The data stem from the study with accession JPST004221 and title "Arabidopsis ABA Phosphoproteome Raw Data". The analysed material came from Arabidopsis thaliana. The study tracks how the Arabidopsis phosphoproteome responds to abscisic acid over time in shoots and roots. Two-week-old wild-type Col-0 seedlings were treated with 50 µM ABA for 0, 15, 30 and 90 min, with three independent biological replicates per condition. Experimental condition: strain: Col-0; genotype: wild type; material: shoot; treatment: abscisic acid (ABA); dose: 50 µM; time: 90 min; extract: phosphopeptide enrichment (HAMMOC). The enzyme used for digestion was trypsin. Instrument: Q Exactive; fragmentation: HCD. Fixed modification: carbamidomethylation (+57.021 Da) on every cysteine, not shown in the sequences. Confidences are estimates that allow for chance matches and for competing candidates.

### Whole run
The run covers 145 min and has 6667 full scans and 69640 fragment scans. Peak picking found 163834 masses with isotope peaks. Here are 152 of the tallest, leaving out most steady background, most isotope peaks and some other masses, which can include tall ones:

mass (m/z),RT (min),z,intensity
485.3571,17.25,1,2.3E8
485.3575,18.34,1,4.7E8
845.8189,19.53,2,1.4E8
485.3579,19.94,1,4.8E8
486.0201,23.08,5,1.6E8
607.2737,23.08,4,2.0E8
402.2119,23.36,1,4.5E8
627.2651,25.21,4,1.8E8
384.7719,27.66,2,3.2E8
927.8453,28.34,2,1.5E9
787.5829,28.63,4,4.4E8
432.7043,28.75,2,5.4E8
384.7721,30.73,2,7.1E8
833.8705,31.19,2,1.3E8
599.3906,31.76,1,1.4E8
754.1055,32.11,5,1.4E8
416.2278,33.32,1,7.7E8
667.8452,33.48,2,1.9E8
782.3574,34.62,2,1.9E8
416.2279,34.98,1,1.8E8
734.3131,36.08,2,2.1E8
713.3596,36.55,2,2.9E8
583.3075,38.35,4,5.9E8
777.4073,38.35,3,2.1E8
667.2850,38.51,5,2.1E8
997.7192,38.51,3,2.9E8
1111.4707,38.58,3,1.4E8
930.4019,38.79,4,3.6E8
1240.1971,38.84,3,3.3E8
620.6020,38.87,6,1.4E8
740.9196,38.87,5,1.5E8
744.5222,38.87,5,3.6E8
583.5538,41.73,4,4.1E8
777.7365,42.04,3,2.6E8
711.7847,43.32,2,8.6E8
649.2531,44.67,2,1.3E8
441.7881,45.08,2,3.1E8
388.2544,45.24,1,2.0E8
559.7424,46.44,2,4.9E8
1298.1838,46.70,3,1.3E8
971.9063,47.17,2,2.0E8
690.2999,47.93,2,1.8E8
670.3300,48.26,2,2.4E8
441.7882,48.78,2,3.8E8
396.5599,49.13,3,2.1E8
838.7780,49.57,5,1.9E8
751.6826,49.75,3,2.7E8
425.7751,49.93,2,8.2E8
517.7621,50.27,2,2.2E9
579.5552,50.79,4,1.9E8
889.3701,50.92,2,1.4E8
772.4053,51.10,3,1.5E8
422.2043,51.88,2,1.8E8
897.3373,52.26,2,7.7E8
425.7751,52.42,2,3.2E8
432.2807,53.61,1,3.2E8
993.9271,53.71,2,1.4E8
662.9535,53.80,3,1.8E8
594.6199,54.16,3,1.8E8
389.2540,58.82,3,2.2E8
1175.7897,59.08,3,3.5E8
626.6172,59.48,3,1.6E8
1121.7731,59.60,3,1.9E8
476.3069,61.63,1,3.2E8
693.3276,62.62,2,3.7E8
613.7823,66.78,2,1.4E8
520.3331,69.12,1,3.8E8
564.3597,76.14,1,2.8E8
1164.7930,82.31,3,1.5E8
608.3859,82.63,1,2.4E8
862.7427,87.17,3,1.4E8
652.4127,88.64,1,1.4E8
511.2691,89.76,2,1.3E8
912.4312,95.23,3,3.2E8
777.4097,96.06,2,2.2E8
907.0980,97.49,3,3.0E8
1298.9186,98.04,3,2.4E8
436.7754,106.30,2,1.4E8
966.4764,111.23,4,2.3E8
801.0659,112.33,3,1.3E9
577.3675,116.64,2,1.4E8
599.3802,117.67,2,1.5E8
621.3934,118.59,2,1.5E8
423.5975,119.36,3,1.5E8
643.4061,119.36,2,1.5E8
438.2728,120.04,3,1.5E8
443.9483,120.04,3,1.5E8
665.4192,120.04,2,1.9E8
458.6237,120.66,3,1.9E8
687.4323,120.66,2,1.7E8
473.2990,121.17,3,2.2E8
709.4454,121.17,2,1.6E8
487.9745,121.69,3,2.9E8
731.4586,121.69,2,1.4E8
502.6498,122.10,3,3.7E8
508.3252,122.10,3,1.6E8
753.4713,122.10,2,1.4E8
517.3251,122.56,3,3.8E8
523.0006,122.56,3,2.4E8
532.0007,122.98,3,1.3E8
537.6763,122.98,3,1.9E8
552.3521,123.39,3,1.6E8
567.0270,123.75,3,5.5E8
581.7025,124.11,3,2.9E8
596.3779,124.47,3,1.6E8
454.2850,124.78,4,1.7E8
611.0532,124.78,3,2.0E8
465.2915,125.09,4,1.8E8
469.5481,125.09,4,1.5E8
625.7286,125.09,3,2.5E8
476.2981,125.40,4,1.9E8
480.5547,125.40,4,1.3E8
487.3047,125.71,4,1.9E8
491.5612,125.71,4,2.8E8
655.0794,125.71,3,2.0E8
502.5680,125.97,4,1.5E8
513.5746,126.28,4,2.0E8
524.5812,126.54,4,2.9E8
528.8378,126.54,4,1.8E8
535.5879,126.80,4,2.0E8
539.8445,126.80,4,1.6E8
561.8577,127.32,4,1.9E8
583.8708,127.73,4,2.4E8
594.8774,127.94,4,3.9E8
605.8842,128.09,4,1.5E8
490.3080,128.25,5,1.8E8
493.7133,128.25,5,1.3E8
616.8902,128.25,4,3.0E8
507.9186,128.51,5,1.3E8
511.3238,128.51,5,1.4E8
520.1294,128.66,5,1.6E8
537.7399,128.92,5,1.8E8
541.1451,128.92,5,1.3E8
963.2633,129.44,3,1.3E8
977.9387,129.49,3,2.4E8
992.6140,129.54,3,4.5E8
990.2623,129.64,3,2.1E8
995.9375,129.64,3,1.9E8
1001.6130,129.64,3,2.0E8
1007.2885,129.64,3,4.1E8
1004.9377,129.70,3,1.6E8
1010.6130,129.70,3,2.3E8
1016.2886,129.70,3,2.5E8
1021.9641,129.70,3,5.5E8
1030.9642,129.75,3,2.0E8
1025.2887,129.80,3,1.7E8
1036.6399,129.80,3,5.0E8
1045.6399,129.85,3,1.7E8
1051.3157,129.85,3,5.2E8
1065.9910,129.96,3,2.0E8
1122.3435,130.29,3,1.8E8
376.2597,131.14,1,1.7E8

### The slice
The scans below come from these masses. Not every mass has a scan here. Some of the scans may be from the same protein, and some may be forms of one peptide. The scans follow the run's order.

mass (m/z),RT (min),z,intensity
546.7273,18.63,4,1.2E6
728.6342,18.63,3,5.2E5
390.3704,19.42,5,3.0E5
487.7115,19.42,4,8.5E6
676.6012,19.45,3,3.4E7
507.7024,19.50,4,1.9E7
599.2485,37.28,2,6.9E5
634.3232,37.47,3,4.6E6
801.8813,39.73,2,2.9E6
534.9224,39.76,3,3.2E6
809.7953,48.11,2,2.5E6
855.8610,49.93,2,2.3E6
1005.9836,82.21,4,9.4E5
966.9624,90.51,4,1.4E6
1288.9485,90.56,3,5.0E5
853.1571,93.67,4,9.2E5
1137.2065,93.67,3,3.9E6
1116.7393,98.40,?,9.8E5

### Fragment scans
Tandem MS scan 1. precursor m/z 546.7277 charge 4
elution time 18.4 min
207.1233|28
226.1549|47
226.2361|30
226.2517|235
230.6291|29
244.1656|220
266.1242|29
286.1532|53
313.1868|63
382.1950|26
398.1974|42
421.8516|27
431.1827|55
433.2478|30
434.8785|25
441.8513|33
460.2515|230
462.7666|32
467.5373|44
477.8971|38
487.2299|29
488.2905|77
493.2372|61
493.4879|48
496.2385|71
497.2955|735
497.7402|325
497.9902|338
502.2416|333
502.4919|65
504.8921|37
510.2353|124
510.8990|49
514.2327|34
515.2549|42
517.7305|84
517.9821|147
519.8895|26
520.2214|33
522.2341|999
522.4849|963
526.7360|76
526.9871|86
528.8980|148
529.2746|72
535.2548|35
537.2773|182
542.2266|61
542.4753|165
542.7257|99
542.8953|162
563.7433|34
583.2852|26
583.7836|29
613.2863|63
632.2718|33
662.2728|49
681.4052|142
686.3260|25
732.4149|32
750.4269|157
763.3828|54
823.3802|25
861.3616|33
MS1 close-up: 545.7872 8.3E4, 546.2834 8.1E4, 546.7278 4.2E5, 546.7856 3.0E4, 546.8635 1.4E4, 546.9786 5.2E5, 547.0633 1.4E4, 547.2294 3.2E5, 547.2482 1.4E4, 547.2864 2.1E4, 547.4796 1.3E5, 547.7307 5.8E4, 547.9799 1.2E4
Sequence: REFS[Phospho]PSHHHQPHS[Phospho]PSTR - very likely, 95%; else REFSPS[Phospho]HHHQPHS[Phospho]PSTR - long shot, 5%
Protein: hypothetical protein (At5g09960, A0A178UAF4)
Ions assigned, assuming the first: 460.2515 y4; 230.6291 y4++; 861.3616 y7 +PHS[Phospho]; 431.1827 y7++; 563.7433 y9++ +HQ; 632.2718 y10++ +H; 421.8516 y10+++; 467.5373 y11+++ +H; 528.8980 y13+++ +PS; 286.1532 b2 +RE; 662.2728 b10++; 441.8513 b10+++; 519.8895 b12+++ +PH; 529.2746 y5-H3PO4; 763.3828 y7-H3PO4; 382.1950 y7-H3PO4++; 583.2852 y10-H3PO4++; 502.2416 b4-H3PO4; 686.3260 b6-H3PO4; 823.3802 b7-H3PO4; 613.2863 b10-H3PO4++; 522.2341 parent-H3PO4++++; 542.2266 parent-H2O++++; 542.4753 parent-NH3++++; 520.2214 b12+++ 13C; 522.4849 parent-H3PO4++++ 13C; 542.7257 parent-NH3++++ 13C; 583.7836 y10-H3PO4++ 13C

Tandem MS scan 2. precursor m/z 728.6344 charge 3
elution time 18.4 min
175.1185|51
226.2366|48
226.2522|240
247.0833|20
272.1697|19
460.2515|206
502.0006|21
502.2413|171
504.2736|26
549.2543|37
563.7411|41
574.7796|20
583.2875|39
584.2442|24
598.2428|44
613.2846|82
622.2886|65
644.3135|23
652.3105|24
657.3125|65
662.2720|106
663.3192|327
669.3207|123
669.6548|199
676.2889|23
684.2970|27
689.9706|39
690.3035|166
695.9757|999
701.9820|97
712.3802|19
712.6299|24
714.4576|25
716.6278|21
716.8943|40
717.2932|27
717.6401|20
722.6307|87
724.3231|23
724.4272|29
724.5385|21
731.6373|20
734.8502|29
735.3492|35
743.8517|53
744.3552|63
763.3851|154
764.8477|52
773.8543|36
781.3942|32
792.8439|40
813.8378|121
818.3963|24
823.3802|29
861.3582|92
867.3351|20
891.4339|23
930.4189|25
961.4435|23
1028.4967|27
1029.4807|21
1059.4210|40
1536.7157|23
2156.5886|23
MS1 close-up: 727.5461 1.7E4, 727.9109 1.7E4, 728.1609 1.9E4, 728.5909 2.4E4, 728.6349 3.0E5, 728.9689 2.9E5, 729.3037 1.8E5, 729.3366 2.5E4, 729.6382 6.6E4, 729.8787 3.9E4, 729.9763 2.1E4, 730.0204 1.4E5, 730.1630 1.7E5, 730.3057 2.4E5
The same neutral mass as scan 1, at another charge and at about the same time. The peaks in common include scan 1's b10++, y4, y7 and y9++.
Sequence: REFS[Phospho]PSHHHQPHS[Phospho]PSTR - very likely, 90%
Protein: hypothetical protein (At5g09960, A0A178UAF4)
Ions assigned: 175.1185 y1 +R; 460.2515 y4 +PST; 861.3582 y7 +PHS[Phospho]; 563.7411 y9++ +HQ; 792.8439 y13++; 598.2428 b9++; 662.2720 b10++ +Q; 763.3851 y7-H3PO4; 891.4339 y8-H3PO4; 1028.4967 y9-H3PO4; 583.2875 y10-H3PO4++; 743.8517 y13-H3PO4++; 867.3351 y14-H2O++; 502.2413 b4-H3PO4; 823.3802 b7-H3PO4; 549.2543 b9-H3PO4++; 613.2846 b10-H3PO4++; 813.8378 b13-H3PO4++; 695.9757 parent-H3PO4+++; 722.6307 parent-H2O+++; 724.3231 int PSHHHQ; 744.3552 y13-H3PO4++ 13C

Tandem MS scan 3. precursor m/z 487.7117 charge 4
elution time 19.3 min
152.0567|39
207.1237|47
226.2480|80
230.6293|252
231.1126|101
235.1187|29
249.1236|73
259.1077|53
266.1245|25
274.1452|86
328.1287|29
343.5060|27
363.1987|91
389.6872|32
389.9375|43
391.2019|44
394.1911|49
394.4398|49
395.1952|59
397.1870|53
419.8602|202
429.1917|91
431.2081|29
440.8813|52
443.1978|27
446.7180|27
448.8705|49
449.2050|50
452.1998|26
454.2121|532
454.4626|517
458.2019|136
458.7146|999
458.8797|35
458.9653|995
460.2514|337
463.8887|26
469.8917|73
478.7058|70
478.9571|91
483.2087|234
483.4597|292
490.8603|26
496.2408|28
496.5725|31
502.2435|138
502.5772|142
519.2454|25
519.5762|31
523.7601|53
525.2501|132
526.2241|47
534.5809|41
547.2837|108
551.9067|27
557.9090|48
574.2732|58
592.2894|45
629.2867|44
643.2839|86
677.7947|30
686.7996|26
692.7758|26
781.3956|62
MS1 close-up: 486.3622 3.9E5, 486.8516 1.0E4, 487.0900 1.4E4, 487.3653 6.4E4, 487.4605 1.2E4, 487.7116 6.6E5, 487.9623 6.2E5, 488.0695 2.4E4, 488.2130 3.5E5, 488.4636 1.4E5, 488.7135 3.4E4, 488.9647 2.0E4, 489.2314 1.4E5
Sequence: EFS[Phospho]PSHHHQPHSPSTR - very likely, 85%; else EFSPS[Phospho]HHHQPHSPSTR - long shot, 15%
Protein: hypothetical protein (At5g09960, A0A178UAF4)
Ions assigned, assuming the first: 363.1987 y3 +STR; 460.2514 y4 +P; 230.6293 y4++; 547.2837 y5 +S; 274.1452 y5++; 781.3956 y7 +PH; 391.2019 y7++; 523.7601 y9++ +HQ; 592.2894 y10++ +H; 395.1952 y10+++; 440.8813 y11+++ +H; 469.8917 y12+++ +S; 502.2435 y13+++ +P; 557.9090 y14+++ +S[Phospho]; 446.7180 y8-NH3++; 259.1077 b2-H2O; 249.1236 a2; 483.2087 parent-H2O++++; 483.4597 parent-NH3++++; 502.5772 y13+++ 13C

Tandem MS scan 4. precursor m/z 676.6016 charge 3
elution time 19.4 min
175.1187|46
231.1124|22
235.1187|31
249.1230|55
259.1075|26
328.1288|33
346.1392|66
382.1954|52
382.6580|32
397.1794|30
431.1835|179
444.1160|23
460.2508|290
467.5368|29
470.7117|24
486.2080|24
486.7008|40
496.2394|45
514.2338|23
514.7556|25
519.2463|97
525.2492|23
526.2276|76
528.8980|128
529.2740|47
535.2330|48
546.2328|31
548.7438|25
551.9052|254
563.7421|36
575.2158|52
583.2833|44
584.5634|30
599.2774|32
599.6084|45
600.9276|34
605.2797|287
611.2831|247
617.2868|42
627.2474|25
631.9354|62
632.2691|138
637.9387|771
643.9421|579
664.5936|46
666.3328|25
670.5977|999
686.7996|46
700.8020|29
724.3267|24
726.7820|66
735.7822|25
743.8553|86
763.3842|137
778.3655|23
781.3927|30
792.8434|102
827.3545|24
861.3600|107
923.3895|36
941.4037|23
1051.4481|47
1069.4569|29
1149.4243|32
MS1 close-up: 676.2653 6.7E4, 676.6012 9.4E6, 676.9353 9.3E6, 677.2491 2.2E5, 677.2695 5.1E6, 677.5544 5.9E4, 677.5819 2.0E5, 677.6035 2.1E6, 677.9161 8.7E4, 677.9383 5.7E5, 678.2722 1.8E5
Compared with scan 3, this peptide measures about 79.97 Da heavier. Recurring here: scan 3's y4. Moved by the same mass, divided by the ion's charge: that scan's y5 to 627.2474, y7 to 861.3600, y7++ to 431.1835, y9++ to 563.7421, y10++ to 632.2691.
Sequence: EFS[Phospho]PSHHHQPHS[Phospho]PSTR - near certain, 99%
Protein: hypothetical protein (At5g09960, A0A178UAF4)
Ions assigned: 175.1187 y1 +R; 460.2508 y4 +PST; 627.2474 y5 +S[Phospho]; 382.6580 y6++ +H; 861.3600 y7 +P; 431.1835 y7++; 563.7421 y9++ +HQ; 632.2691 y10++ +H; 700.8020 y11++ +H; 792.8434 y13++ +PS; 528.8980 y13+++; 584.5634 y14+++ +S[Phospho]; 444.1160 b3 +EFS[Phospho]; 529.2740 y5-H3PO4; 666.3328 y6-H3PO4; 763.3842 y7-H3PO4; 382.1954 y7-H3PO4++; 486.2080 y8-H2O++; 486.7008 y8-NH3++; 514.7556 y9-H3PO4++; 583.2833 y10-H3PO4++; 743.8553 y13-H3PO4++; 827.3545 y14-H3PO4++; 259.1075 b2-H2O; 346.1392 b3-H3PO4; 941.4037 b8-H3PO4; 1069.4569 b9-H3PO4; 1149.4243 b9-H2O; 535.2330 b9-H3PO4++; 575.2158 b9-H2O++; 735.7822 b12-H3PO4++; 249.1230 a2; 643.9421 parent-H3PO4+++; 670.5977 parent-H2O+++; 235.1187 int PH; 724.3267 int PSHHHQ

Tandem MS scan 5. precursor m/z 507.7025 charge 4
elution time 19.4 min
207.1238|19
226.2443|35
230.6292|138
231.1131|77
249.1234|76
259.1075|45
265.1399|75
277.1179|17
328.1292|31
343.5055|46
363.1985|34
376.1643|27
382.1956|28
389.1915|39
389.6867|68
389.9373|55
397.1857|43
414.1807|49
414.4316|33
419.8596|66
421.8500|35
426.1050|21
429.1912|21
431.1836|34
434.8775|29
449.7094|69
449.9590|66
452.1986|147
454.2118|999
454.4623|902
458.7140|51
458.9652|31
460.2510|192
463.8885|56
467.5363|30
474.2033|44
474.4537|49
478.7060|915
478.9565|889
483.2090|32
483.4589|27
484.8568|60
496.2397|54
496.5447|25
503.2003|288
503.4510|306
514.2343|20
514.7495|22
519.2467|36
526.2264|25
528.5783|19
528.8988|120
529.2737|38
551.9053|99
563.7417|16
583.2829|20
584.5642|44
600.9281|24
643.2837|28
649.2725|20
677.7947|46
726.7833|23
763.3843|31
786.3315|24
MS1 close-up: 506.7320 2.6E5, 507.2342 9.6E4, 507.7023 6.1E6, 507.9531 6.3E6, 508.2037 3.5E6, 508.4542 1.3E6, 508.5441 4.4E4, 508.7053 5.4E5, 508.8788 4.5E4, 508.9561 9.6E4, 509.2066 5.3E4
Same neutral mass as scan 4, in a different charge state and at about the same time. The peaks in common include that scan's y4, y7++, y9++, y13+++ and y14+++.
Sequence: EFS[Phospho]PSHHHQPHS[Phospho]PSTR - very likely, 90%; else EFSPS[Phospho]HHHQPHS[Phospho]PSTR - long shot, 10%
Protein: hypothetical protein (At5g09960, A0A178UAF4)
Ions assigned, assuming the first: 363.1985 y3 +STR; 460.2510 y4 +P; 230.6292 y4++; 431.1836 y7++ +PHS[Phospho]; 563.7417 y9++ +HQ; 376.1643 y9+++; 421.8500 y10+++ +H; 467.5363 y11+++ +H; 496.5447 y12+++ +S; 528.8988 y13+++ +P; 584.5642 y14+++ +S[Phospho]; 277.1179 b2 +EF; 529.2737 y5-H3PO4; 265.1399 y5-H3PO4++; 763.3843 y7-H3PO4; 382.1956 y7-H3PO4++; 514.7495 y9-H3PO4++; 583.2829 y10-H3PO4++; 259.1075 b2-H2O; 426.1050 b3-H2O; 249.1234 a2; 483.2090 parent-H3PO4++++; 503.2003 parent-H2O++++; 503.4510 parent-NH3++++; 483.4589 parent-H3PO4++++ 13C

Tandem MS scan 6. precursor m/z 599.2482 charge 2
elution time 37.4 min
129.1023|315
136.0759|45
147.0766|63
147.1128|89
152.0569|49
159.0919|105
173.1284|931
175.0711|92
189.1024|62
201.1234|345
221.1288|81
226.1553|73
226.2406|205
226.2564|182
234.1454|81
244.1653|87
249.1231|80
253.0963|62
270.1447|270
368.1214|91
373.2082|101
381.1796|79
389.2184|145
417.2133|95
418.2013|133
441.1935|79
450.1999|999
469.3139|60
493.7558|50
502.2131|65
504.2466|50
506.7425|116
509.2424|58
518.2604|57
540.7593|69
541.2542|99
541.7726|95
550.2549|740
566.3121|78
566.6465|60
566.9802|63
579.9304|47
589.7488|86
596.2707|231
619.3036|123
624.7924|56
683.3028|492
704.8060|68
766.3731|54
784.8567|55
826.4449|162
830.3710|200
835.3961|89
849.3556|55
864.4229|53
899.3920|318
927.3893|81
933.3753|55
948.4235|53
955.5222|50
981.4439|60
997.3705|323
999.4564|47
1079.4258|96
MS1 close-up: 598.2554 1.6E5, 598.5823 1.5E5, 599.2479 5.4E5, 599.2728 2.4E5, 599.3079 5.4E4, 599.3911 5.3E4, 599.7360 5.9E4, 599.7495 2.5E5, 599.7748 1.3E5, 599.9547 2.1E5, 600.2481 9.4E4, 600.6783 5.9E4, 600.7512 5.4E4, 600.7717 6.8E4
Sequence: SLS[Phospho]FSSQM[Oxidation]SK - near certain, 99%
Protein: Transcriptional activator (DUF662) (At3g52920, Q8L9S7)
Ions assigned: 147.1128 y1 +K; 234.1454 y2 +S; 381.1796 y3 +M[Oxidation]; 509.2424 y4 +Q; 596.2707 y5 +S; 683.3028 y6 +S; 830.3710 y7 +F; 997.3705 y8 +S[Phospho]; 201.1234 b2 +SL; 368.1214 b3 +S[Phospho]; 129.1023 y1-H2O; 619.3036 y6-CH4SO; 766.3731 y7-CH4SO; 899.3920 y8-H3PO4; 933.3753 y8-CH4SO; 450.1999 y8-H3PO4++; 506.7425 y9-H3PO4++; 270.1447 b3-H3PO4; 417.2133 b4-H3PO4; 504.2466 b5-H3PO4; 173.1284 a2; 550.2549 parent-H3PO4++; 147.0766 int SS-CO; 175.0711 int SS

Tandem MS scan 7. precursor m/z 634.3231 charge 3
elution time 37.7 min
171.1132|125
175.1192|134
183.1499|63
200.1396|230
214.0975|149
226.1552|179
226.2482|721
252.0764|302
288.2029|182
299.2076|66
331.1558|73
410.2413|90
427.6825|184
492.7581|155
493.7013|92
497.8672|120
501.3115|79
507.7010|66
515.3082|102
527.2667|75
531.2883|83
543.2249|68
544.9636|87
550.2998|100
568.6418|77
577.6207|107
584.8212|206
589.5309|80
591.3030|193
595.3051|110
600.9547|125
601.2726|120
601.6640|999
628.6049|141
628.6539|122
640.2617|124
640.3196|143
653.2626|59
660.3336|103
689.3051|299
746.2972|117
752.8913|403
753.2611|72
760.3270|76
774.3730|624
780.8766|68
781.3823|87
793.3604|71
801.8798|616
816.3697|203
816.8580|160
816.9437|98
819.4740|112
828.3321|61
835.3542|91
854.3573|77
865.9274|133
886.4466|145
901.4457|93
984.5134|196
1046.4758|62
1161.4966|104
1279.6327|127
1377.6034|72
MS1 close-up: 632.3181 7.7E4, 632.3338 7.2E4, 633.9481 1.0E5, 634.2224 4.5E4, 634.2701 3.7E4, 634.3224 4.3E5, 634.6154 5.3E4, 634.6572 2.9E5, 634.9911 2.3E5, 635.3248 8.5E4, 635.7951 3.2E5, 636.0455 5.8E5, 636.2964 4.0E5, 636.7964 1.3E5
Sequence: VAKPKPES[Phospho]PINENEIR - near certain, 99%
Protein: F17A9.19 protein (F17A9.19, Q9M8Z6)
Ions assigned: 175.1192 y1 +R; 288.2029 y2 +I; 531.2883 y4 +NE; 660.3336 y5 +E; 774.3730 y6 +N; 984.5134 y8 +PI; 492.7581 y8++; 1377.6034 y11 +PES[Phospho]; 689.3051 y11++; 801.8798 y13++ +PK; 865.9274 y14++ +K; 577.6207 y14+++; 901.4457 y15++ +A; 171.1132 b2 +VA; 299.2076 b3 +K; 527.2667 y9-H3PO4++; 1279.6327 y11-H3PO4; 640.3196 y11-H3PO4++; 752.8913 y13-H3PO4++; 793.3604 y13-NH3++; 816.9437 y14-H3PO4++; 819.4740 b8-H3PO4; 410.2413 b8-H3PO4++; 515.3082 b10-H3PO4++; 601.6640 parent-H3PO4+++; 200.1396 int AK; 226.1552 int KP

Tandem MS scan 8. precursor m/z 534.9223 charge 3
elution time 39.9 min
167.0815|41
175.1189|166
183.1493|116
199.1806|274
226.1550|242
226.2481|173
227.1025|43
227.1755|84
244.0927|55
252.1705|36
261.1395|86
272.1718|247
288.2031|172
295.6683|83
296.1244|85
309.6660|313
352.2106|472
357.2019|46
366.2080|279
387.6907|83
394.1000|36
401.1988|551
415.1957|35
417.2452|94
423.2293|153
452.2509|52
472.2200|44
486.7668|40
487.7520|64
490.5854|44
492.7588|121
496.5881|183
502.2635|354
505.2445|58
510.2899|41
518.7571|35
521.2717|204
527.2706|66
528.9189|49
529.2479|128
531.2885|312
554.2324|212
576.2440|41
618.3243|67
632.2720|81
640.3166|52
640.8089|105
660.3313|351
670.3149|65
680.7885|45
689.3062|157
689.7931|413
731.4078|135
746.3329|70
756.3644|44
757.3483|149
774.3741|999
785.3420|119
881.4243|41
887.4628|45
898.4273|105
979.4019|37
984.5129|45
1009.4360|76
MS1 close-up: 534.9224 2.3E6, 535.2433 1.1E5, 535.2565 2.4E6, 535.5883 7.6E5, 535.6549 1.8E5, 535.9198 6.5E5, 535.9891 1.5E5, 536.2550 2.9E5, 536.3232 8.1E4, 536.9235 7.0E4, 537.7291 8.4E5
Relative to scan 7, this peptide measures about 298.20 Da lighter. Shared peaks include scan 7's y1, y2, y4, y5, y6, y8, y8++ and y11++.
Sequence: PKPES[Phospho]PINENEIR - near certain, 99%
Protein: F17A9.19 protein (F17A9.19, Q9M8Z6)
Ions assigned: 175.1189 y1 +R; 288.2031 y2 +I; 417.2452 y3 +E; 531.2885 y4 +N; 660.3313 y5 +E; 774.3741 y6 +N; 387.6907 y6++; 887.4628 y7 +I; 984.5129 y8 +P; 492.7588 y8++; 689.3062 y11++ +PES[Phospho]; 226.1550 b2 +PK; 452.2509 b4 +PE; 415.1957 b7++ +S[Phospho]PI; 472.2200 b8++ +N; 756.3644 y6-H2O; 757.3483 y6-NH3; 527.2706 y9-H3PO4++; 632.2720 y10-NH3++; 640.3166 y11-H3PO4++; 680.7885 y11-NH3++; 521.2717 b5-H3PO4; 261.1395 b5-H3PO4++; 618.3243 b6-H3PO4; 309.6660 b6-H3PO4++; 731.4078 b7-H3PO4; 366.2080 b7-H3PO4++; 423.2293 b8-H3PO4++; 487.7520 b9-H3PO4++; 502.2635 parent-H3PO4+++; 528.9189 parent-H2O+++; 529.2479 parent-NH3+++; 227.1025 int PE; 244.0927 int NE; 394.1000 int PES[Phospho]

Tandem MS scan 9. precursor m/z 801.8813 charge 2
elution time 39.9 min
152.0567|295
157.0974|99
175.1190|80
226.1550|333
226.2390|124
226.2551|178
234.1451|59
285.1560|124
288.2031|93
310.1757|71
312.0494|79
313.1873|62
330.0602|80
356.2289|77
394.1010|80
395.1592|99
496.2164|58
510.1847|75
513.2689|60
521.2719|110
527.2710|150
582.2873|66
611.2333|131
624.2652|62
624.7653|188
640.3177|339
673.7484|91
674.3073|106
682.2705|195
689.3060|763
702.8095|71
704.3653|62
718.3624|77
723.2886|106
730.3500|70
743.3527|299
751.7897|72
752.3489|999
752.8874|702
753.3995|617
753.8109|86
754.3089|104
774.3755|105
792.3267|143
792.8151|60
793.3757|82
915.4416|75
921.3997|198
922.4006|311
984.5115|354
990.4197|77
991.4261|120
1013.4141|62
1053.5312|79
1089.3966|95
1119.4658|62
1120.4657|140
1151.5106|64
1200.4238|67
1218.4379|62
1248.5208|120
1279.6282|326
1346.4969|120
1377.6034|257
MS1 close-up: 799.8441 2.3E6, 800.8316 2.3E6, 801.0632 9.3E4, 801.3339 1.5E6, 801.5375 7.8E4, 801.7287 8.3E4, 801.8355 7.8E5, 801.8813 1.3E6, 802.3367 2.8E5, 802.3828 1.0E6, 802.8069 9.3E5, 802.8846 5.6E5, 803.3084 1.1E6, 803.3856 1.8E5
Same neutral mass as scan 8, in a different charge state and at about the same time. The peaks in common include that scan's b2, y1, y2, y6, y8 and y11++.
Sequence: PKPES[Phospho]PINENEIR - near certain, 99%
Protein: F17A9.19 protein (F17A9.19, Q9M8Z6)
Ions assigned: 175.1190 y1 +R; 288.2031 y2 +I; 774.3755 y6; 984.5115 y8 +PI; 1151.5106 y9 +S[Phospho]; 1377.6034 y11 +PE; 689.3060 y11++; 226.1550 b2 +PK; 1053.5312 y9-H3PO4; 527.2710 y9-H3PO4++; 1279.6282 y11-H3PO4; 640.3177 y11-H3PO4++; 704.3653 y12-H3PO4++; 521.2719 b5-H3PO4; 752.8874 parent-H3PO4++; 394.1010 int PES[Phospho]

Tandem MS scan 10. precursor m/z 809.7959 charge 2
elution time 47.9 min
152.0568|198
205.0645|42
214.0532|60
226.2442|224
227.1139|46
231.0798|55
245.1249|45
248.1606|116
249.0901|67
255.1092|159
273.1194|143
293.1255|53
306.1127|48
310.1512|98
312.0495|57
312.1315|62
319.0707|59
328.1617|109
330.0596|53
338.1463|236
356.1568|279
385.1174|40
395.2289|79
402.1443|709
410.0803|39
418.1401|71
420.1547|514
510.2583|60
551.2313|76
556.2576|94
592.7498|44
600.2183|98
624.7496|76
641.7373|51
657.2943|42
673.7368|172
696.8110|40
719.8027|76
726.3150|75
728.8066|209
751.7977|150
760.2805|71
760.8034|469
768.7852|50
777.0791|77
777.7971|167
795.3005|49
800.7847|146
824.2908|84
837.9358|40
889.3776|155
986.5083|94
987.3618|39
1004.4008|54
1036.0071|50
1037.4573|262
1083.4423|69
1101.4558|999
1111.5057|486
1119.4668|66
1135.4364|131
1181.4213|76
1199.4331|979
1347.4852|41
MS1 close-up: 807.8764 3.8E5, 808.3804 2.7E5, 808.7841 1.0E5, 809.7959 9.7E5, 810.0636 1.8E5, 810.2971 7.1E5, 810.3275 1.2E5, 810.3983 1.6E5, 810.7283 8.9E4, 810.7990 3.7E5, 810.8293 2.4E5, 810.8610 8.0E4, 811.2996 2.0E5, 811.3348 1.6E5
Sequence: GGGTM[Oxidation]PDYS[Phospho]M[Oxidation]DFTK - near certain, 99%
Protein: hypothetical protein (At5g09960, A0A178UAF4)
Ions assigned: 248.1606 y2 +TK; 395.2289 y3 +F; 510.2583 y4 +D; 657.2943 y5 +M[Oxidation]; 824.2908 y6 +S[Phospho]; 987.3618 y7 +Y; 1199.4331 y9 +PD; 600.2183 y9++; 673.7368 y10++ +M[Oxidation]; 273.1194 b4; 420.1547 b5 +M[Oxidation]; 795.3005 b8 +PDY; 726.3150 y6-H3PO4; 889.3776 y7-H3PO4; 1004.4008 y8-H3PO4; 1101.4558 y9-H3PO4; 1135.4364 y9-CH4SO; 1181.4213 y9-H2O; 551.2313 y9-H3PO4++; 624.7496 y10-H3PO4++; 641.7373 y10-CH4SO++; 255.1092 b4-H2O; 356.1568 b5-CH4SO; 402.1443 b5-H2O; 245.1249 a4; 760.8034 parent-H3PO4++; 777.7971 parent-CH4SO++; 800.7847 parent-H2O++; 231.0798 int TM[Oxidation]-H2O; 249.0901 int TM[Oxidation]; 306.1127 int GTM[Oxidation]

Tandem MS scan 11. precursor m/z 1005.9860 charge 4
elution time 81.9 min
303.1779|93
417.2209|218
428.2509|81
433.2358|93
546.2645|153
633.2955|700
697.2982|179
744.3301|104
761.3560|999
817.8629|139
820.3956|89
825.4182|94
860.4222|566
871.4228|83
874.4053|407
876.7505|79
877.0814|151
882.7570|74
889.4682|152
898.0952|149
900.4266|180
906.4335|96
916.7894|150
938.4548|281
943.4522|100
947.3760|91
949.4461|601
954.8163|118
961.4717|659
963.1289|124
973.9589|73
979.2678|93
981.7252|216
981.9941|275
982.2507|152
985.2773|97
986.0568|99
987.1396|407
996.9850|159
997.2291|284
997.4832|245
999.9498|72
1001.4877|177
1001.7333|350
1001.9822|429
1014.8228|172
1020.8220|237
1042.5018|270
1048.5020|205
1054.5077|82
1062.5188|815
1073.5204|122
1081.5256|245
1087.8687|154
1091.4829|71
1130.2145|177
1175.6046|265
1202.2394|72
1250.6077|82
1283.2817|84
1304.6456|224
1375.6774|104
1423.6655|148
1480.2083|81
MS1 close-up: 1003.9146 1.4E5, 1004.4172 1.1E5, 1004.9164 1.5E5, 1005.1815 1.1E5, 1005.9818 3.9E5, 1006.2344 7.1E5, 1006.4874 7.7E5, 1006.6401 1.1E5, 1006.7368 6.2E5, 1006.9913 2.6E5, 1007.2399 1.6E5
Sequence: RDPSRAS[Phospho]LGNEEELIKPPESATSTAELTTVQSENQR - toss-up, 50%; else RDPS[Phospho]RASLGNEEELIKPPESATSTAELTTVQSENQR - toss-up, 40%
Protein: hypothetical protein (At5g09960, A0A178UAF4)
Ions assigned, assuming the first: 303.1779 y2 +QR; 417.2209 y3 +N; 546.2645 y4 +E; 633.2955 y5 +S; 761.3560 y6 +Q; 860.4222 y7 +V; 961.4717 y8 +T; 1062.5188 y9 +T; 1175.6046 y10 +L; 1304.6456 y11 +E; 1375.6774 y12 +A; 1073.5204 y20++; 1250.6077 y34+++; 817.8629 b14++; 874.4053 b15++ +I; 938.4548 b16++ +K; 882.7570 b24+++; 906.4335 b25+++ +A; 1423.6655 b26++ +E; 949.4461 b26+++; 1480.2083 b27++ +L; 987.1396 b27+++; 1020.8220 b28+++ +T; 1054.5077 b29+++ +T; 1130.2145 b31+++ +VQ; 1202.2394 b33+++ +SE; 744.3301 y6-NH3; 943.4522 y8-H2O; 433.2358 b8-H3PO4++; 825.4182 b15-H3PO4++; 889.4682 b16-H3PO4++; 1001.4877 parent-H2O++++; 1001.7333 parent-NH3++++; 1001.9822 parent-NH3++++ 13C

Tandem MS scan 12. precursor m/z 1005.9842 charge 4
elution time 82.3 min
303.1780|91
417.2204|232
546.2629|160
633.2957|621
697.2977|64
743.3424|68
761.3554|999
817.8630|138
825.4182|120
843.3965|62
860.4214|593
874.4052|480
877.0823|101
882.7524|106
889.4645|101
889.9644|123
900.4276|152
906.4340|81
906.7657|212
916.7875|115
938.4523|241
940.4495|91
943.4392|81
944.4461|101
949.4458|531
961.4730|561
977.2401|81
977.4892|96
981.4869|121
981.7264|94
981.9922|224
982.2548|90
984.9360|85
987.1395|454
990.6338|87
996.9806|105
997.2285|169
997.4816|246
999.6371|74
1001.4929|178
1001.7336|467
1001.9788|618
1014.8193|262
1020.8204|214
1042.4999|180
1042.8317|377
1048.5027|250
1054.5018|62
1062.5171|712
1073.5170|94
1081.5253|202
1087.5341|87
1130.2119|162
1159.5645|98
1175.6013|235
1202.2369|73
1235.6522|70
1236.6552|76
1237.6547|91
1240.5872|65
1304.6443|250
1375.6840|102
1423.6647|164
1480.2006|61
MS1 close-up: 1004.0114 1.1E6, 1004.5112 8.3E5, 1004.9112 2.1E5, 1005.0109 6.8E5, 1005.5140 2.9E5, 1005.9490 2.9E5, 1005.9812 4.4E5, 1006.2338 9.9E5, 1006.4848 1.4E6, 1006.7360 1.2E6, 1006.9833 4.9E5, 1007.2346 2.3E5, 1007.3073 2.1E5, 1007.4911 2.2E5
Sequence: RDPSRAS[Phospho]LGNEEELIKPPESATSTAELTTVQSENQR - toss-up, 55%; else RDPS[Phospho]RASLGNEEELIKPPESATSTAELTTVQSENQR - long shot, 35%
Protein: hypothetical protein (At5g09960, A0A178UAF4)
Ions assigned, assuming the first: 303.1780 y2 +QR; 417.2204 y3 +N; 546.2629 y4 +E; 633.2957 y5 +S; 761.3554 y6 +Q; 860.4214 y7 +V; 961.4730 y8 +T; 1062.5171 y9 +T; 1175.6013 y10 +L; 1304.6443 y11 +E; 1375.6840 y12 +A; 1073.5170 y20++; 817.8630 b14++; 874.4052 b15++ +I; 938.4523 b16++ +K; 882.7524 b24+++; 906.4340 b25+++ +A; 1423.6647 b26++ +E; 949.4458 b26+++; 1480.2006 b27++ +L; 987.1395 b27+++; 1020.8204 b28+++ +T; 1054.5018 b29+++ +T; 1087.5341 b30+++ +V; 1130.2119 b31+++ +Q; 1202.2369 b33+++ +SE; 743.3424 y6-H2O; 843.3965 y7-NH3; 944.4461 y8-NH3; 825.4182 b15-H3PO4++; 889.4645 b16-H3PO4++; 981.4869 parent-H3PO4++++; 1001.7336 parent-NH3++++; 889.9644 b16-H3PO4++ 13C; 906.7657 b25+++ 13C; 1001.9788 parent-NH3++++ 13C

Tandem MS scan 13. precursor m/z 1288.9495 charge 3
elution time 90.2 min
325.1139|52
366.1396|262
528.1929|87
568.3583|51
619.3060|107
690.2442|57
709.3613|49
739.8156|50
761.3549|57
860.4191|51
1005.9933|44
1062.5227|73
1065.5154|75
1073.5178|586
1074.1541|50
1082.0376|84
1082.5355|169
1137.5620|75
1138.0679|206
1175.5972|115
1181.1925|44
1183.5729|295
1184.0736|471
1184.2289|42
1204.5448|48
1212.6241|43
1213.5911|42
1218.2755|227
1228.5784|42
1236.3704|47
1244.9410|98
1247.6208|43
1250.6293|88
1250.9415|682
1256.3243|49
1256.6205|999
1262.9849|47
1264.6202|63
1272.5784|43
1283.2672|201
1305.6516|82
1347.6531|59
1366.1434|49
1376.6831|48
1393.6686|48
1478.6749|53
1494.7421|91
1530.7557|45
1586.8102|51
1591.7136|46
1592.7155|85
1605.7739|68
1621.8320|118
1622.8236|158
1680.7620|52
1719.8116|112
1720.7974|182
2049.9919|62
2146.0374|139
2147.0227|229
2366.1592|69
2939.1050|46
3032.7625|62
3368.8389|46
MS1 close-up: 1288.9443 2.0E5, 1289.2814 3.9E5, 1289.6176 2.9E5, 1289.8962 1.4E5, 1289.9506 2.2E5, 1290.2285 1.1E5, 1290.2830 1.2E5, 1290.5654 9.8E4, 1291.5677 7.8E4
Sequence: DPSRAS[Phospho]LGNEEELIKPPESATSTAELTTVQSENQR - toss-up, 45%; else DPS[Phospho]RASLGNEEELIKPPESATSTAELTTVQSENQR - toss-up, 45%
Protein: hypothetical protein (At5g09960, A0A178UAF4)
Ions assigned, assuming the first: 761.3549 y6; 860.4191 y7 +V; 1062.5227 y9 +TT; 1175.5972 y10 +L; 2146.0374 y20; 1073.5178 y20++; 1137.5620 y21++ +K; 1250.6293 y23++ +LI; 739.8156 b13++; 1591.7136 b14 +I; 1719.8116 b15 +K; 709.3613 b7-H3PO4; 1621.8320 b15-H3PO4; 1272.5784 b24-NH3++; 1393.6686 b26-NH3++; 1283.2672 parent-NH3+++; 1592.7155 b14 13C; 1622.8236 b15-H3PO4 13C; 2147.0227 y20 13C

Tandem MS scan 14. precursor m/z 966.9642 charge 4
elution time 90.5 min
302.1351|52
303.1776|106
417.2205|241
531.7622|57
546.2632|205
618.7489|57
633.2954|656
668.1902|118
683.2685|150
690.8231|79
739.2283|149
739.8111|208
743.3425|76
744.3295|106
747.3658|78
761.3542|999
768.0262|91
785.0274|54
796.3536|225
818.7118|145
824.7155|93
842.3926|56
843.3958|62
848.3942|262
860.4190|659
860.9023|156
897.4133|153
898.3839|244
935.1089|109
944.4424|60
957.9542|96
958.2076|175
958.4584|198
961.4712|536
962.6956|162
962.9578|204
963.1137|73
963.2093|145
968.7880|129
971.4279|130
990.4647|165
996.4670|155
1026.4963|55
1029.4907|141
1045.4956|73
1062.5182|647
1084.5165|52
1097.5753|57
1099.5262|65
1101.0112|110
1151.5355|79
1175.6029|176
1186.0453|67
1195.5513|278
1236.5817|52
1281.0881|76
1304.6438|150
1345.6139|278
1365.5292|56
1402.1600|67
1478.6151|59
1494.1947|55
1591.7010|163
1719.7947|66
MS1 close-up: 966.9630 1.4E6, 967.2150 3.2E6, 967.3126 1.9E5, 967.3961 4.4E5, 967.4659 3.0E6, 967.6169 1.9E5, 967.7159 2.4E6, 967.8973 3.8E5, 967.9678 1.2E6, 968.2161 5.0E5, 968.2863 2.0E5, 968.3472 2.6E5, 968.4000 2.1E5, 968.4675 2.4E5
Sequence: DPSRAS[Phospho]LGNEEELIKPPESATSTAELTTVQSENQR - toss-up, 55%; else DPS[Phospho]RASLGNEEELIKPPESATSTAELTTVQSENQR - toss-up, 40%
Protein: hypothetical protein (At5g09960, A0A178UAF4)
Ions assigned, assuming the first: 303.1776 y2 +QR; 417.2205 y3 +N; 546.2632 y4 +E; 633.2954 y5 +S; 761.3542 y6 +Q; 860.4190 y7 +V; 961.4712 y8 +T; 1062.5182 y9 +T; 531.7622 y9++; 1175.6029 y10 +L; 1304.6438 y11 +E; 618.7489 b11++; 1365.5292 b12 +E; 683.2685 b12++; 1478.6151 b13 +L; 739.8111 b13++; 1591.7010 b14 +I; 796.3536 b14++; 1719.7947 b15 +K; 1101.0112 b20++; 1151.5355 b21++ +T; 768.0262 b21+++; 1281.0881 b24++ +STA; 1345.6139 b25++ +E; 897.4133 b25+++; 1402.1600 b26++ +L; 935.1089 b26+++; 968.7880 b27+++ +T; 743.3425 y6-H2O; 744.3295 y6-NH3; 843.3958 y7-NH3; 944.4424 y8-NH3; 1045.4956 y9-NH3; 690.8231 b13-H3PO4++; 747.3658 b14-H3PO4++; 1186.0453 b22-H2O++; 1494.1947 b28-H2O++; 962.6956 parent-NH3++++; 302.1351 int TAE

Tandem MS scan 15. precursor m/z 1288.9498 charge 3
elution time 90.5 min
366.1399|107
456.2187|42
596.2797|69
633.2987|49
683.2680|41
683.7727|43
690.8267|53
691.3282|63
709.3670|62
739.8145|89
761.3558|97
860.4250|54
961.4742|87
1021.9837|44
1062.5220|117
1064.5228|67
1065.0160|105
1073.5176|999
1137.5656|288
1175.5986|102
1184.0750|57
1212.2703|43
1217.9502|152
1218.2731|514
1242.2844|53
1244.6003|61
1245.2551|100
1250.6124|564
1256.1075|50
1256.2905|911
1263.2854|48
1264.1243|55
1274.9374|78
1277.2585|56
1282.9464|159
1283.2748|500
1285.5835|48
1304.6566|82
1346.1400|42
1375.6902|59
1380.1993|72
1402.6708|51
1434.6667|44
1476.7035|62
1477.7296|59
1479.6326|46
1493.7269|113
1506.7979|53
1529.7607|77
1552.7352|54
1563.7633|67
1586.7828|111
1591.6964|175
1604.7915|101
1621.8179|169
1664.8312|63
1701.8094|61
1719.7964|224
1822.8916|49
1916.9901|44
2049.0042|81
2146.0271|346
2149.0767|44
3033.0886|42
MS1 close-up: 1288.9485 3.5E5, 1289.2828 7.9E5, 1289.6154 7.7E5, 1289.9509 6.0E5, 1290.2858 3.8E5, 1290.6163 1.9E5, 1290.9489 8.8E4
Sequence: DPSRAS[Phospho]LGNEEELIKPPESATSTAELTTVQSENQR - likely, 80%; else DPS[Phospho]RASLGNEEELIKPPESATSTAELTTVQSENQR - long shot, 20%
Protein: hypothetical protein (At5g09960, A0A178UAF4)
Ions assigned, assuming the first: 633.2987 y5; 761.3558 y6 +Q; 860.4250 y7 +V; 961.4742 y8 +T; 1062.5220 y9 +T; 1175.5986 y10 +L; 1304.6566 y11 +E; 1375.6902 y12 +A; 1476.7035 y13 +T; 1563.7633 y14 +S; 1664.8312 y15 +T; 1822.8916 y17 +SA; 2049.0042 y19 +PE; 2146.0271 y20 +P; 1073.5176 y20++; 1137.5656 y21++ +K; 1529.7607 y28++; 1250.6124 y34+++; 456.2187 b4; 683.2680 b12++; 739.8145 b13++ +L; 1591.6964 b14 +I; 1719.7964 b15 +K; 1021.9837 b18++ +PPE; 1552.7352 b29++; 1064.5228 y20-H2O++; 1065.0160 y20-NH3++; 596.2797 b6-H3PO4; 709.3670 b7-H3PO4; 690.8267 b13-H3PO4++; 1493.7269 b14-H3PO4; 1621.8179 b15-H3PO4; 1701.8094 b15-H2O; 1256.2905 parent-H3PO4+++; 1282.9464 parent-H2O+++; 1283.2748 parent-NH3+++; 683.7727 b12++ 13C; 691.3282 b13-H3PO4++ 13C

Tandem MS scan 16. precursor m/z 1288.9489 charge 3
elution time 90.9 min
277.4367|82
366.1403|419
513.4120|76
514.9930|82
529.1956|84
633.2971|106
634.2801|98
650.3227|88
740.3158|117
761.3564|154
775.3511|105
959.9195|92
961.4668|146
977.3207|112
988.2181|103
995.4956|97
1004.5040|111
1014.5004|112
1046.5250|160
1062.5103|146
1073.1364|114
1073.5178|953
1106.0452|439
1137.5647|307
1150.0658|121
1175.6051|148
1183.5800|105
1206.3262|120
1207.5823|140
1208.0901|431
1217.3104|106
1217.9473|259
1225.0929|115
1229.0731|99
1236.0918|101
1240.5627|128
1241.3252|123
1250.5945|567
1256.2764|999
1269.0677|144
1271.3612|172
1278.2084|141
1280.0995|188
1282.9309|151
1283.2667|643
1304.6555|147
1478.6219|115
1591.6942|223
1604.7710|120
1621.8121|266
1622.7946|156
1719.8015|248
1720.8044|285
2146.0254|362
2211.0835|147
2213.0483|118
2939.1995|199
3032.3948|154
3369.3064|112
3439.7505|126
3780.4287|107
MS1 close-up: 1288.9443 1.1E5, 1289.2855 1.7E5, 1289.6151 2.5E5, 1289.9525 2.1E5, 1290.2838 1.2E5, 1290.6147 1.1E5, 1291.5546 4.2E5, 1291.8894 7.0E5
Sequence: DPSRAS[Phospho]LGNEEELIKPPESATSTAELTTVQSENQR - toss-up, 45%; else DPS[Phospho]RASLGNEEELIKPPESATSTAELTTVQSENQR - toss-up, 45%
Protein: hypothetical protein (At5g09960, A0A178UAF4)
Ions assigned, assuming the first: 633.2971 y5; 761.3564 y6 +Q; 961.4668 y8 +TV; 1062.5103 y9 +T; 1175.6051 y10 +L; 1304.6555 y11 +E; 2146.0254 y20; 1073.5178 y20++; 1137.5647 y21++ +K; 1478.6219 b13; 1591.6942 b14 +I; 1719.8015 b15 +K; 634.2801 b12-H3PO4++; 1621.8121 b15-H3PO4; 1256.2764 parent-H3PO4+++; 1282.9309 parent-H2O+++; 1283.2667 parent-NH3+++; 1720.8044 b15 13C

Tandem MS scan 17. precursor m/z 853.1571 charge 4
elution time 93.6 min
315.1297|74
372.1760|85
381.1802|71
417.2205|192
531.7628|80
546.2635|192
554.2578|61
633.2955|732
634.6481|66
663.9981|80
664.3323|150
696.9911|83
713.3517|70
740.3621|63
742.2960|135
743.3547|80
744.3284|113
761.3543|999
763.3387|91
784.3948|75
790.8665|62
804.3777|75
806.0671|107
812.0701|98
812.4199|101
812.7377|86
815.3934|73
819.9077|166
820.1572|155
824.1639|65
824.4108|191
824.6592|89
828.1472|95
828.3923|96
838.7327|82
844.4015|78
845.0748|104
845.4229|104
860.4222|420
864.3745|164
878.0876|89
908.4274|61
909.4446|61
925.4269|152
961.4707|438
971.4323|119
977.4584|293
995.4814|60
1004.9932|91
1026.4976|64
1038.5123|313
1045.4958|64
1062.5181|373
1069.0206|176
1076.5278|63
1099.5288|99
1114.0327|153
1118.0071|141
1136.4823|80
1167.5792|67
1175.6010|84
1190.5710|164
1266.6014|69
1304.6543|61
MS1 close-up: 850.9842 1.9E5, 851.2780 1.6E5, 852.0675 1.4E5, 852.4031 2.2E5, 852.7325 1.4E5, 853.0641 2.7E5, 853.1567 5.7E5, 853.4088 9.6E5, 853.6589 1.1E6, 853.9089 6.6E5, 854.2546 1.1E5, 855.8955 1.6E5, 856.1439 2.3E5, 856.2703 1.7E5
Sequence: AS[Phospho]LGNEEELIKPPESATSTAELTTVQSENQR - very likely, 90%
Protein: hypothetical protein (At5g09960, A0A178UAF4)
Ions assigned: 417.2205 y3 +NQR; 546.2635 y4 +E; 633.2955 y5 +S; 761.3543 y6 +Q; 381.1802 y6++; 860.4222 y7 +V; 961.4707 y8 +T; 1062.5181 y9 +T; 531.7628 y9++; 1175.6010 y10 +L; 1304.6543 y11 +E; 1136.4823 b10; 1118.0071 b21++; 744.3284 y6-NH3; 372.1760 y6-H2O++; 1045.4958 y9-NH3; 554.2578 b6-H3PO4; 925.4269 b9-H3PO4; 1038.5123 b10-H3PO4; 824.4108 b16-H3PO4++; 1069.0206 b21-H3PO4++; 1266.6014 b24-H2O++

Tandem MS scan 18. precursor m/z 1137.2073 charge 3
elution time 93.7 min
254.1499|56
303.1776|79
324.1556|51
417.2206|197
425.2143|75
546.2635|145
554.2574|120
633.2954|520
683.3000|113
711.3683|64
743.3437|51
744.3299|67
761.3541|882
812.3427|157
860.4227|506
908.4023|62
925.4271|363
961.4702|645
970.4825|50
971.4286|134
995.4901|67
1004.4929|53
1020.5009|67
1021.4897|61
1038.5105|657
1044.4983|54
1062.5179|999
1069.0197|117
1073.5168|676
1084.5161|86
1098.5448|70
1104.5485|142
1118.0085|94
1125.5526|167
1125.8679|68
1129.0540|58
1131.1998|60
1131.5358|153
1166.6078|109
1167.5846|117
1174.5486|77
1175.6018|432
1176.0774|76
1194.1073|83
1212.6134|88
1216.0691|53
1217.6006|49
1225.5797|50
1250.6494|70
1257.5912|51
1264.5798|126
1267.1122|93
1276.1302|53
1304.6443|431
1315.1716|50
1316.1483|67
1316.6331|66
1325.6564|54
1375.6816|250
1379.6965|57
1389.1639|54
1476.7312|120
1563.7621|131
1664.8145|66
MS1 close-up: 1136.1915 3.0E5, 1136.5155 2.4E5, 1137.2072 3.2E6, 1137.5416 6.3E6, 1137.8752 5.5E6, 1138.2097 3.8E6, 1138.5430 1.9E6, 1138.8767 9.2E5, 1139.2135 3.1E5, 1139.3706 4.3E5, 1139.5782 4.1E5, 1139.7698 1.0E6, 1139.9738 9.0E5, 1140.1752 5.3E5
Same neutral mass as scan 17, in a different charge state and at about the same time. Recurring here: scan 17's y4, y5, y6, y7, y8, y9, y10 and y11.
Sequence: AS[Phospho]LGNEEELIKPPESATSTAELTTVQSENQR - near certain, 99%
Protein: hypothetical protein (At5g09960, A0A178UAF4)
Ions assigned: 303.1776 y2 +QR; 417.2206 y3 +N; 546.2635 y4 +E; 633.2954 y5 +S; 761.3541 y6 +Q; 860.4227 y7 +V; 961.4702 y8 +T; 1062.5179 y9 +T; 1175.6018 y10 +L; 1304.6443 y11 +E; 1375.6816 y12 +A; 1476.7312 y13 +T; 1563.7621 y14 +S; 1664.8145 y15 +T; 1073.5168 y20++; 1194.1073 y22++ +IK; 1250.6494 y23++ +L; 1315.1716 y24++ +E; 1379.6965 y25++ +E; 1264.5798 b11; 1118.0085 b21++; 1174.5486 b22++ +L; 1389.1639 b26++; 743.3437 y6-H2O; 744.3299 y6-NH3; 1044.4983 y9-H2O; 1129.0540 y21-NH3++; 254.1499 b3-H3PO4; 425.2143 b5-H3PO4; 554.2574 b6-H3PO4; 683.3000 b7-H3PO4; 812.3427 b8-H3PO4; 925.4271 b9-H3PO4; 1038.5105 b10-H3PO4; 1166.6078 b11-H3PO4; 1004.4929 b20-H3PO4++; 1069.0197 b21-H3PO4++; 1125.5526 b22-H3PO4++; 1176.0774 b23-H3PO4++; 1216.0691 b23-H2O++; 1104.5485 parent-H3PO4+++; 1131.1998 parent-H2O+++; 1131.5358 parent-NH3+++; 324.1556 int PPE

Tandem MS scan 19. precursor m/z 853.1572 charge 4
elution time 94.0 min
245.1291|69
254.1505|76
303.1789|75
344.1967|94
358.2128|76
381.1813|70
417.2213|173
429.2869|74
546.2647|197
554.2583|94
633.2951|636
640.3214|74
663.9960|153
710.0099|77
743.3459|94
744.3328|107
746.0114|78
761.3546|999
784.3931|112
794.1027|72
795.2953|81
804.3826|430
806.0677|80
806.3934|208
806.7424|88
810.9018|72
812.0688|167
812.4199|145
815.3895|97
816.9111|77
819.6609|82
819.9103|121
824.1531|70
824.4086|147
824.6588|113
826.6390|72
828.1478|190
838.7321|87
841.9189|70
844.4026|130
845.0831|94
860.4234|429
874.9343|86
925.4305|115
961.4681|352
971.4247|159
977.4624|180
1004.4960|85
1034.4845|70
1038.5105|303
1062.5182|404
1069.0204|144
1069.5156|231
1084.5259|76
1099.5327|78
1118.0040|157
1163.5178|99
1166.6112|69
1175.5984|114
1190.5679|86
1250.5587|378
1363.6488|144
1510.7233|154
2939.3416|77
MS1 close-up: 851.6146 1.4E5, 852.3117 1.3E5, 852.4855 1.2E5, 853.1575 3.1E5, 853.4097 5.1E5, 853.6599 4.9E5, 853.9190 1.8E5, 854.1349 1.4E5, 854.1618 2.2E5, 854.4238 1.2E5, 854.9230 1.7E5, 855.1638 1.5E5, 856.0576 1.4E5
Same neutral mass as scan 18, at another charge and at about the same time. Recurring here: that scan's y3, y4, y5, y6, y7, y8, y9 and y10.
Sequence: AS[Phospho]LGNEEELIKPPESATSTAELTTVQSENQR - near certain, 98%
Protein: hypothetical protein (At5g09960, A0A178UAF4)
Ions assigned: 303.1789 y2 +QR; 417.2213 y3 +N; 546.2647 y4 +E; 633.2951 y5 +S; 761.3546 y6 +Q; 381.1813 y6++; 860.4234 y7 +V; 961.4681 y8 +T; 1062.5182 y9 +T; 1175.5984 y10 +L; 1118.0040 b21++; 743.3459 y6-H2O; 744.3328 y6-NH3; 254.1505 b3-H3PO4; 554.2583 b6-H3PO4; 925.4305 b9-H3PO4; 1038.5105 b10-H3PO4; 1166.6112 b11-H3PO4; 824.4086 b16-H3PO4++; 874.9343 b17-H3PO4++; 1004.4960 b20-H3PO4++; 1069.0204 b21-H3PO4++; 1069.5156 b21-H3PO4++ 13C

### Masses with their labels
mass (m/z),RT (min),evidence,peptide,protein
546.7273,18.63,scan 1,REFS[Phospho]PSHHHQPHS[Phospho]PSTR (site uncertain),hypothetical protein (A0A178UAF4)
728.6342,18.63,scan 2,REFS[Phospho]PSHHHQPHS[Phospho]PSTR,hypothetical protein (A0A178UAF4)
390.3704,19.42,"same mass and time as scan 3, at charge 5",EFS[Phospho]PSHHHQPHSPSTR (site uncertain),hypothetical protein (A0A178UAF4)
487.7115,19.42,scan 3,EFS[Phospho]PSHHHQPHSPSTR (site uncertain),hypothetical protein (A0A178UAF4)
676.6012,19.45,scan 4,EFS[Phospho]PSHHHQPHS[Phospho]PSTR,hypothetical protein (A0A178UAF4)
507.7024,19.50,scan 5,EFS[Phospho]PSHHHQPHS[Phospho]PSTR (site uncertain),hypothetical protein (A0A178UAF4)
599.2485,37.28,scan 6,SLS[Phospho]FSSQM[Oxidation]SK,Transcriptional activator (DUF662) (Q8L9S7)
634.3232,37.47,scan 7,VAKPKPES[Phospho]PINENEIR,F17A9.19
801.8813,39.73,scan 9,PKPES[Phospho]PINENEIR,F17A9.19
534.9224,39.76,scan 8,PKPES[Phospho]PINENEIR,F17A9.19
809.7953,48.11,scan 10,GGGTM[Oxidation]PDYS[Phospho]M[Oxidation]DFTK,hypothetical protein (A0A178UAF4)
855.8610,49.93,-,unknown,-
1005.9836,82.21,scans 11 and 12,RDPSRAS[Phospho]LGNEEELIKPPESATSTAELTTVQSENQR (site uncertain),hypothetical protein (A0A178UAF4)
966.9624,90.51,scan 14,DPSRAS[Phospho]LGNEEELIKPPESATSTAELTTVQSENQR (site uncertain),hypothetical protein (A0A178UAF4)
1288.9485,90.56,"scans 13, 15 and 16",DPSRAS[Phospho]LGNEEELIKPPESATSTAELTTVQSENQR (site uncertain),hypothetical protein (A0A178UAF4)
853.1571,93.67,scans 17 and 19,AS[Phospho]LGNEEELIKPPESATSTAELTTVQSENQR,hypothetical protein (A0A178UAF4)
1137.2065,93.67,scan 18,AS[Phospho]LGNEEELIKPPESATSTAELTTVQSENQR,hypothetical protein (A0A178UAF4)
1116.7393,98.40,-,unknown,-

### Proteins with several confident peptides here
- Scans 1, 2, 3, 4, 5, 10, 11, 12, 13, 14, 15, 16, 17, 18 and 19: 6 peptides of hypothetical protein (At5g09960, A0A178UAF4). These scans cover residues 25-38 and 48-99 of its 112 residues.
- Scans 7, 8 and 9: 2 peptides of F17A9.19 protein (F17A9.19, Q9M8Z6). These scans cover residues 7-22 of its 485 residues.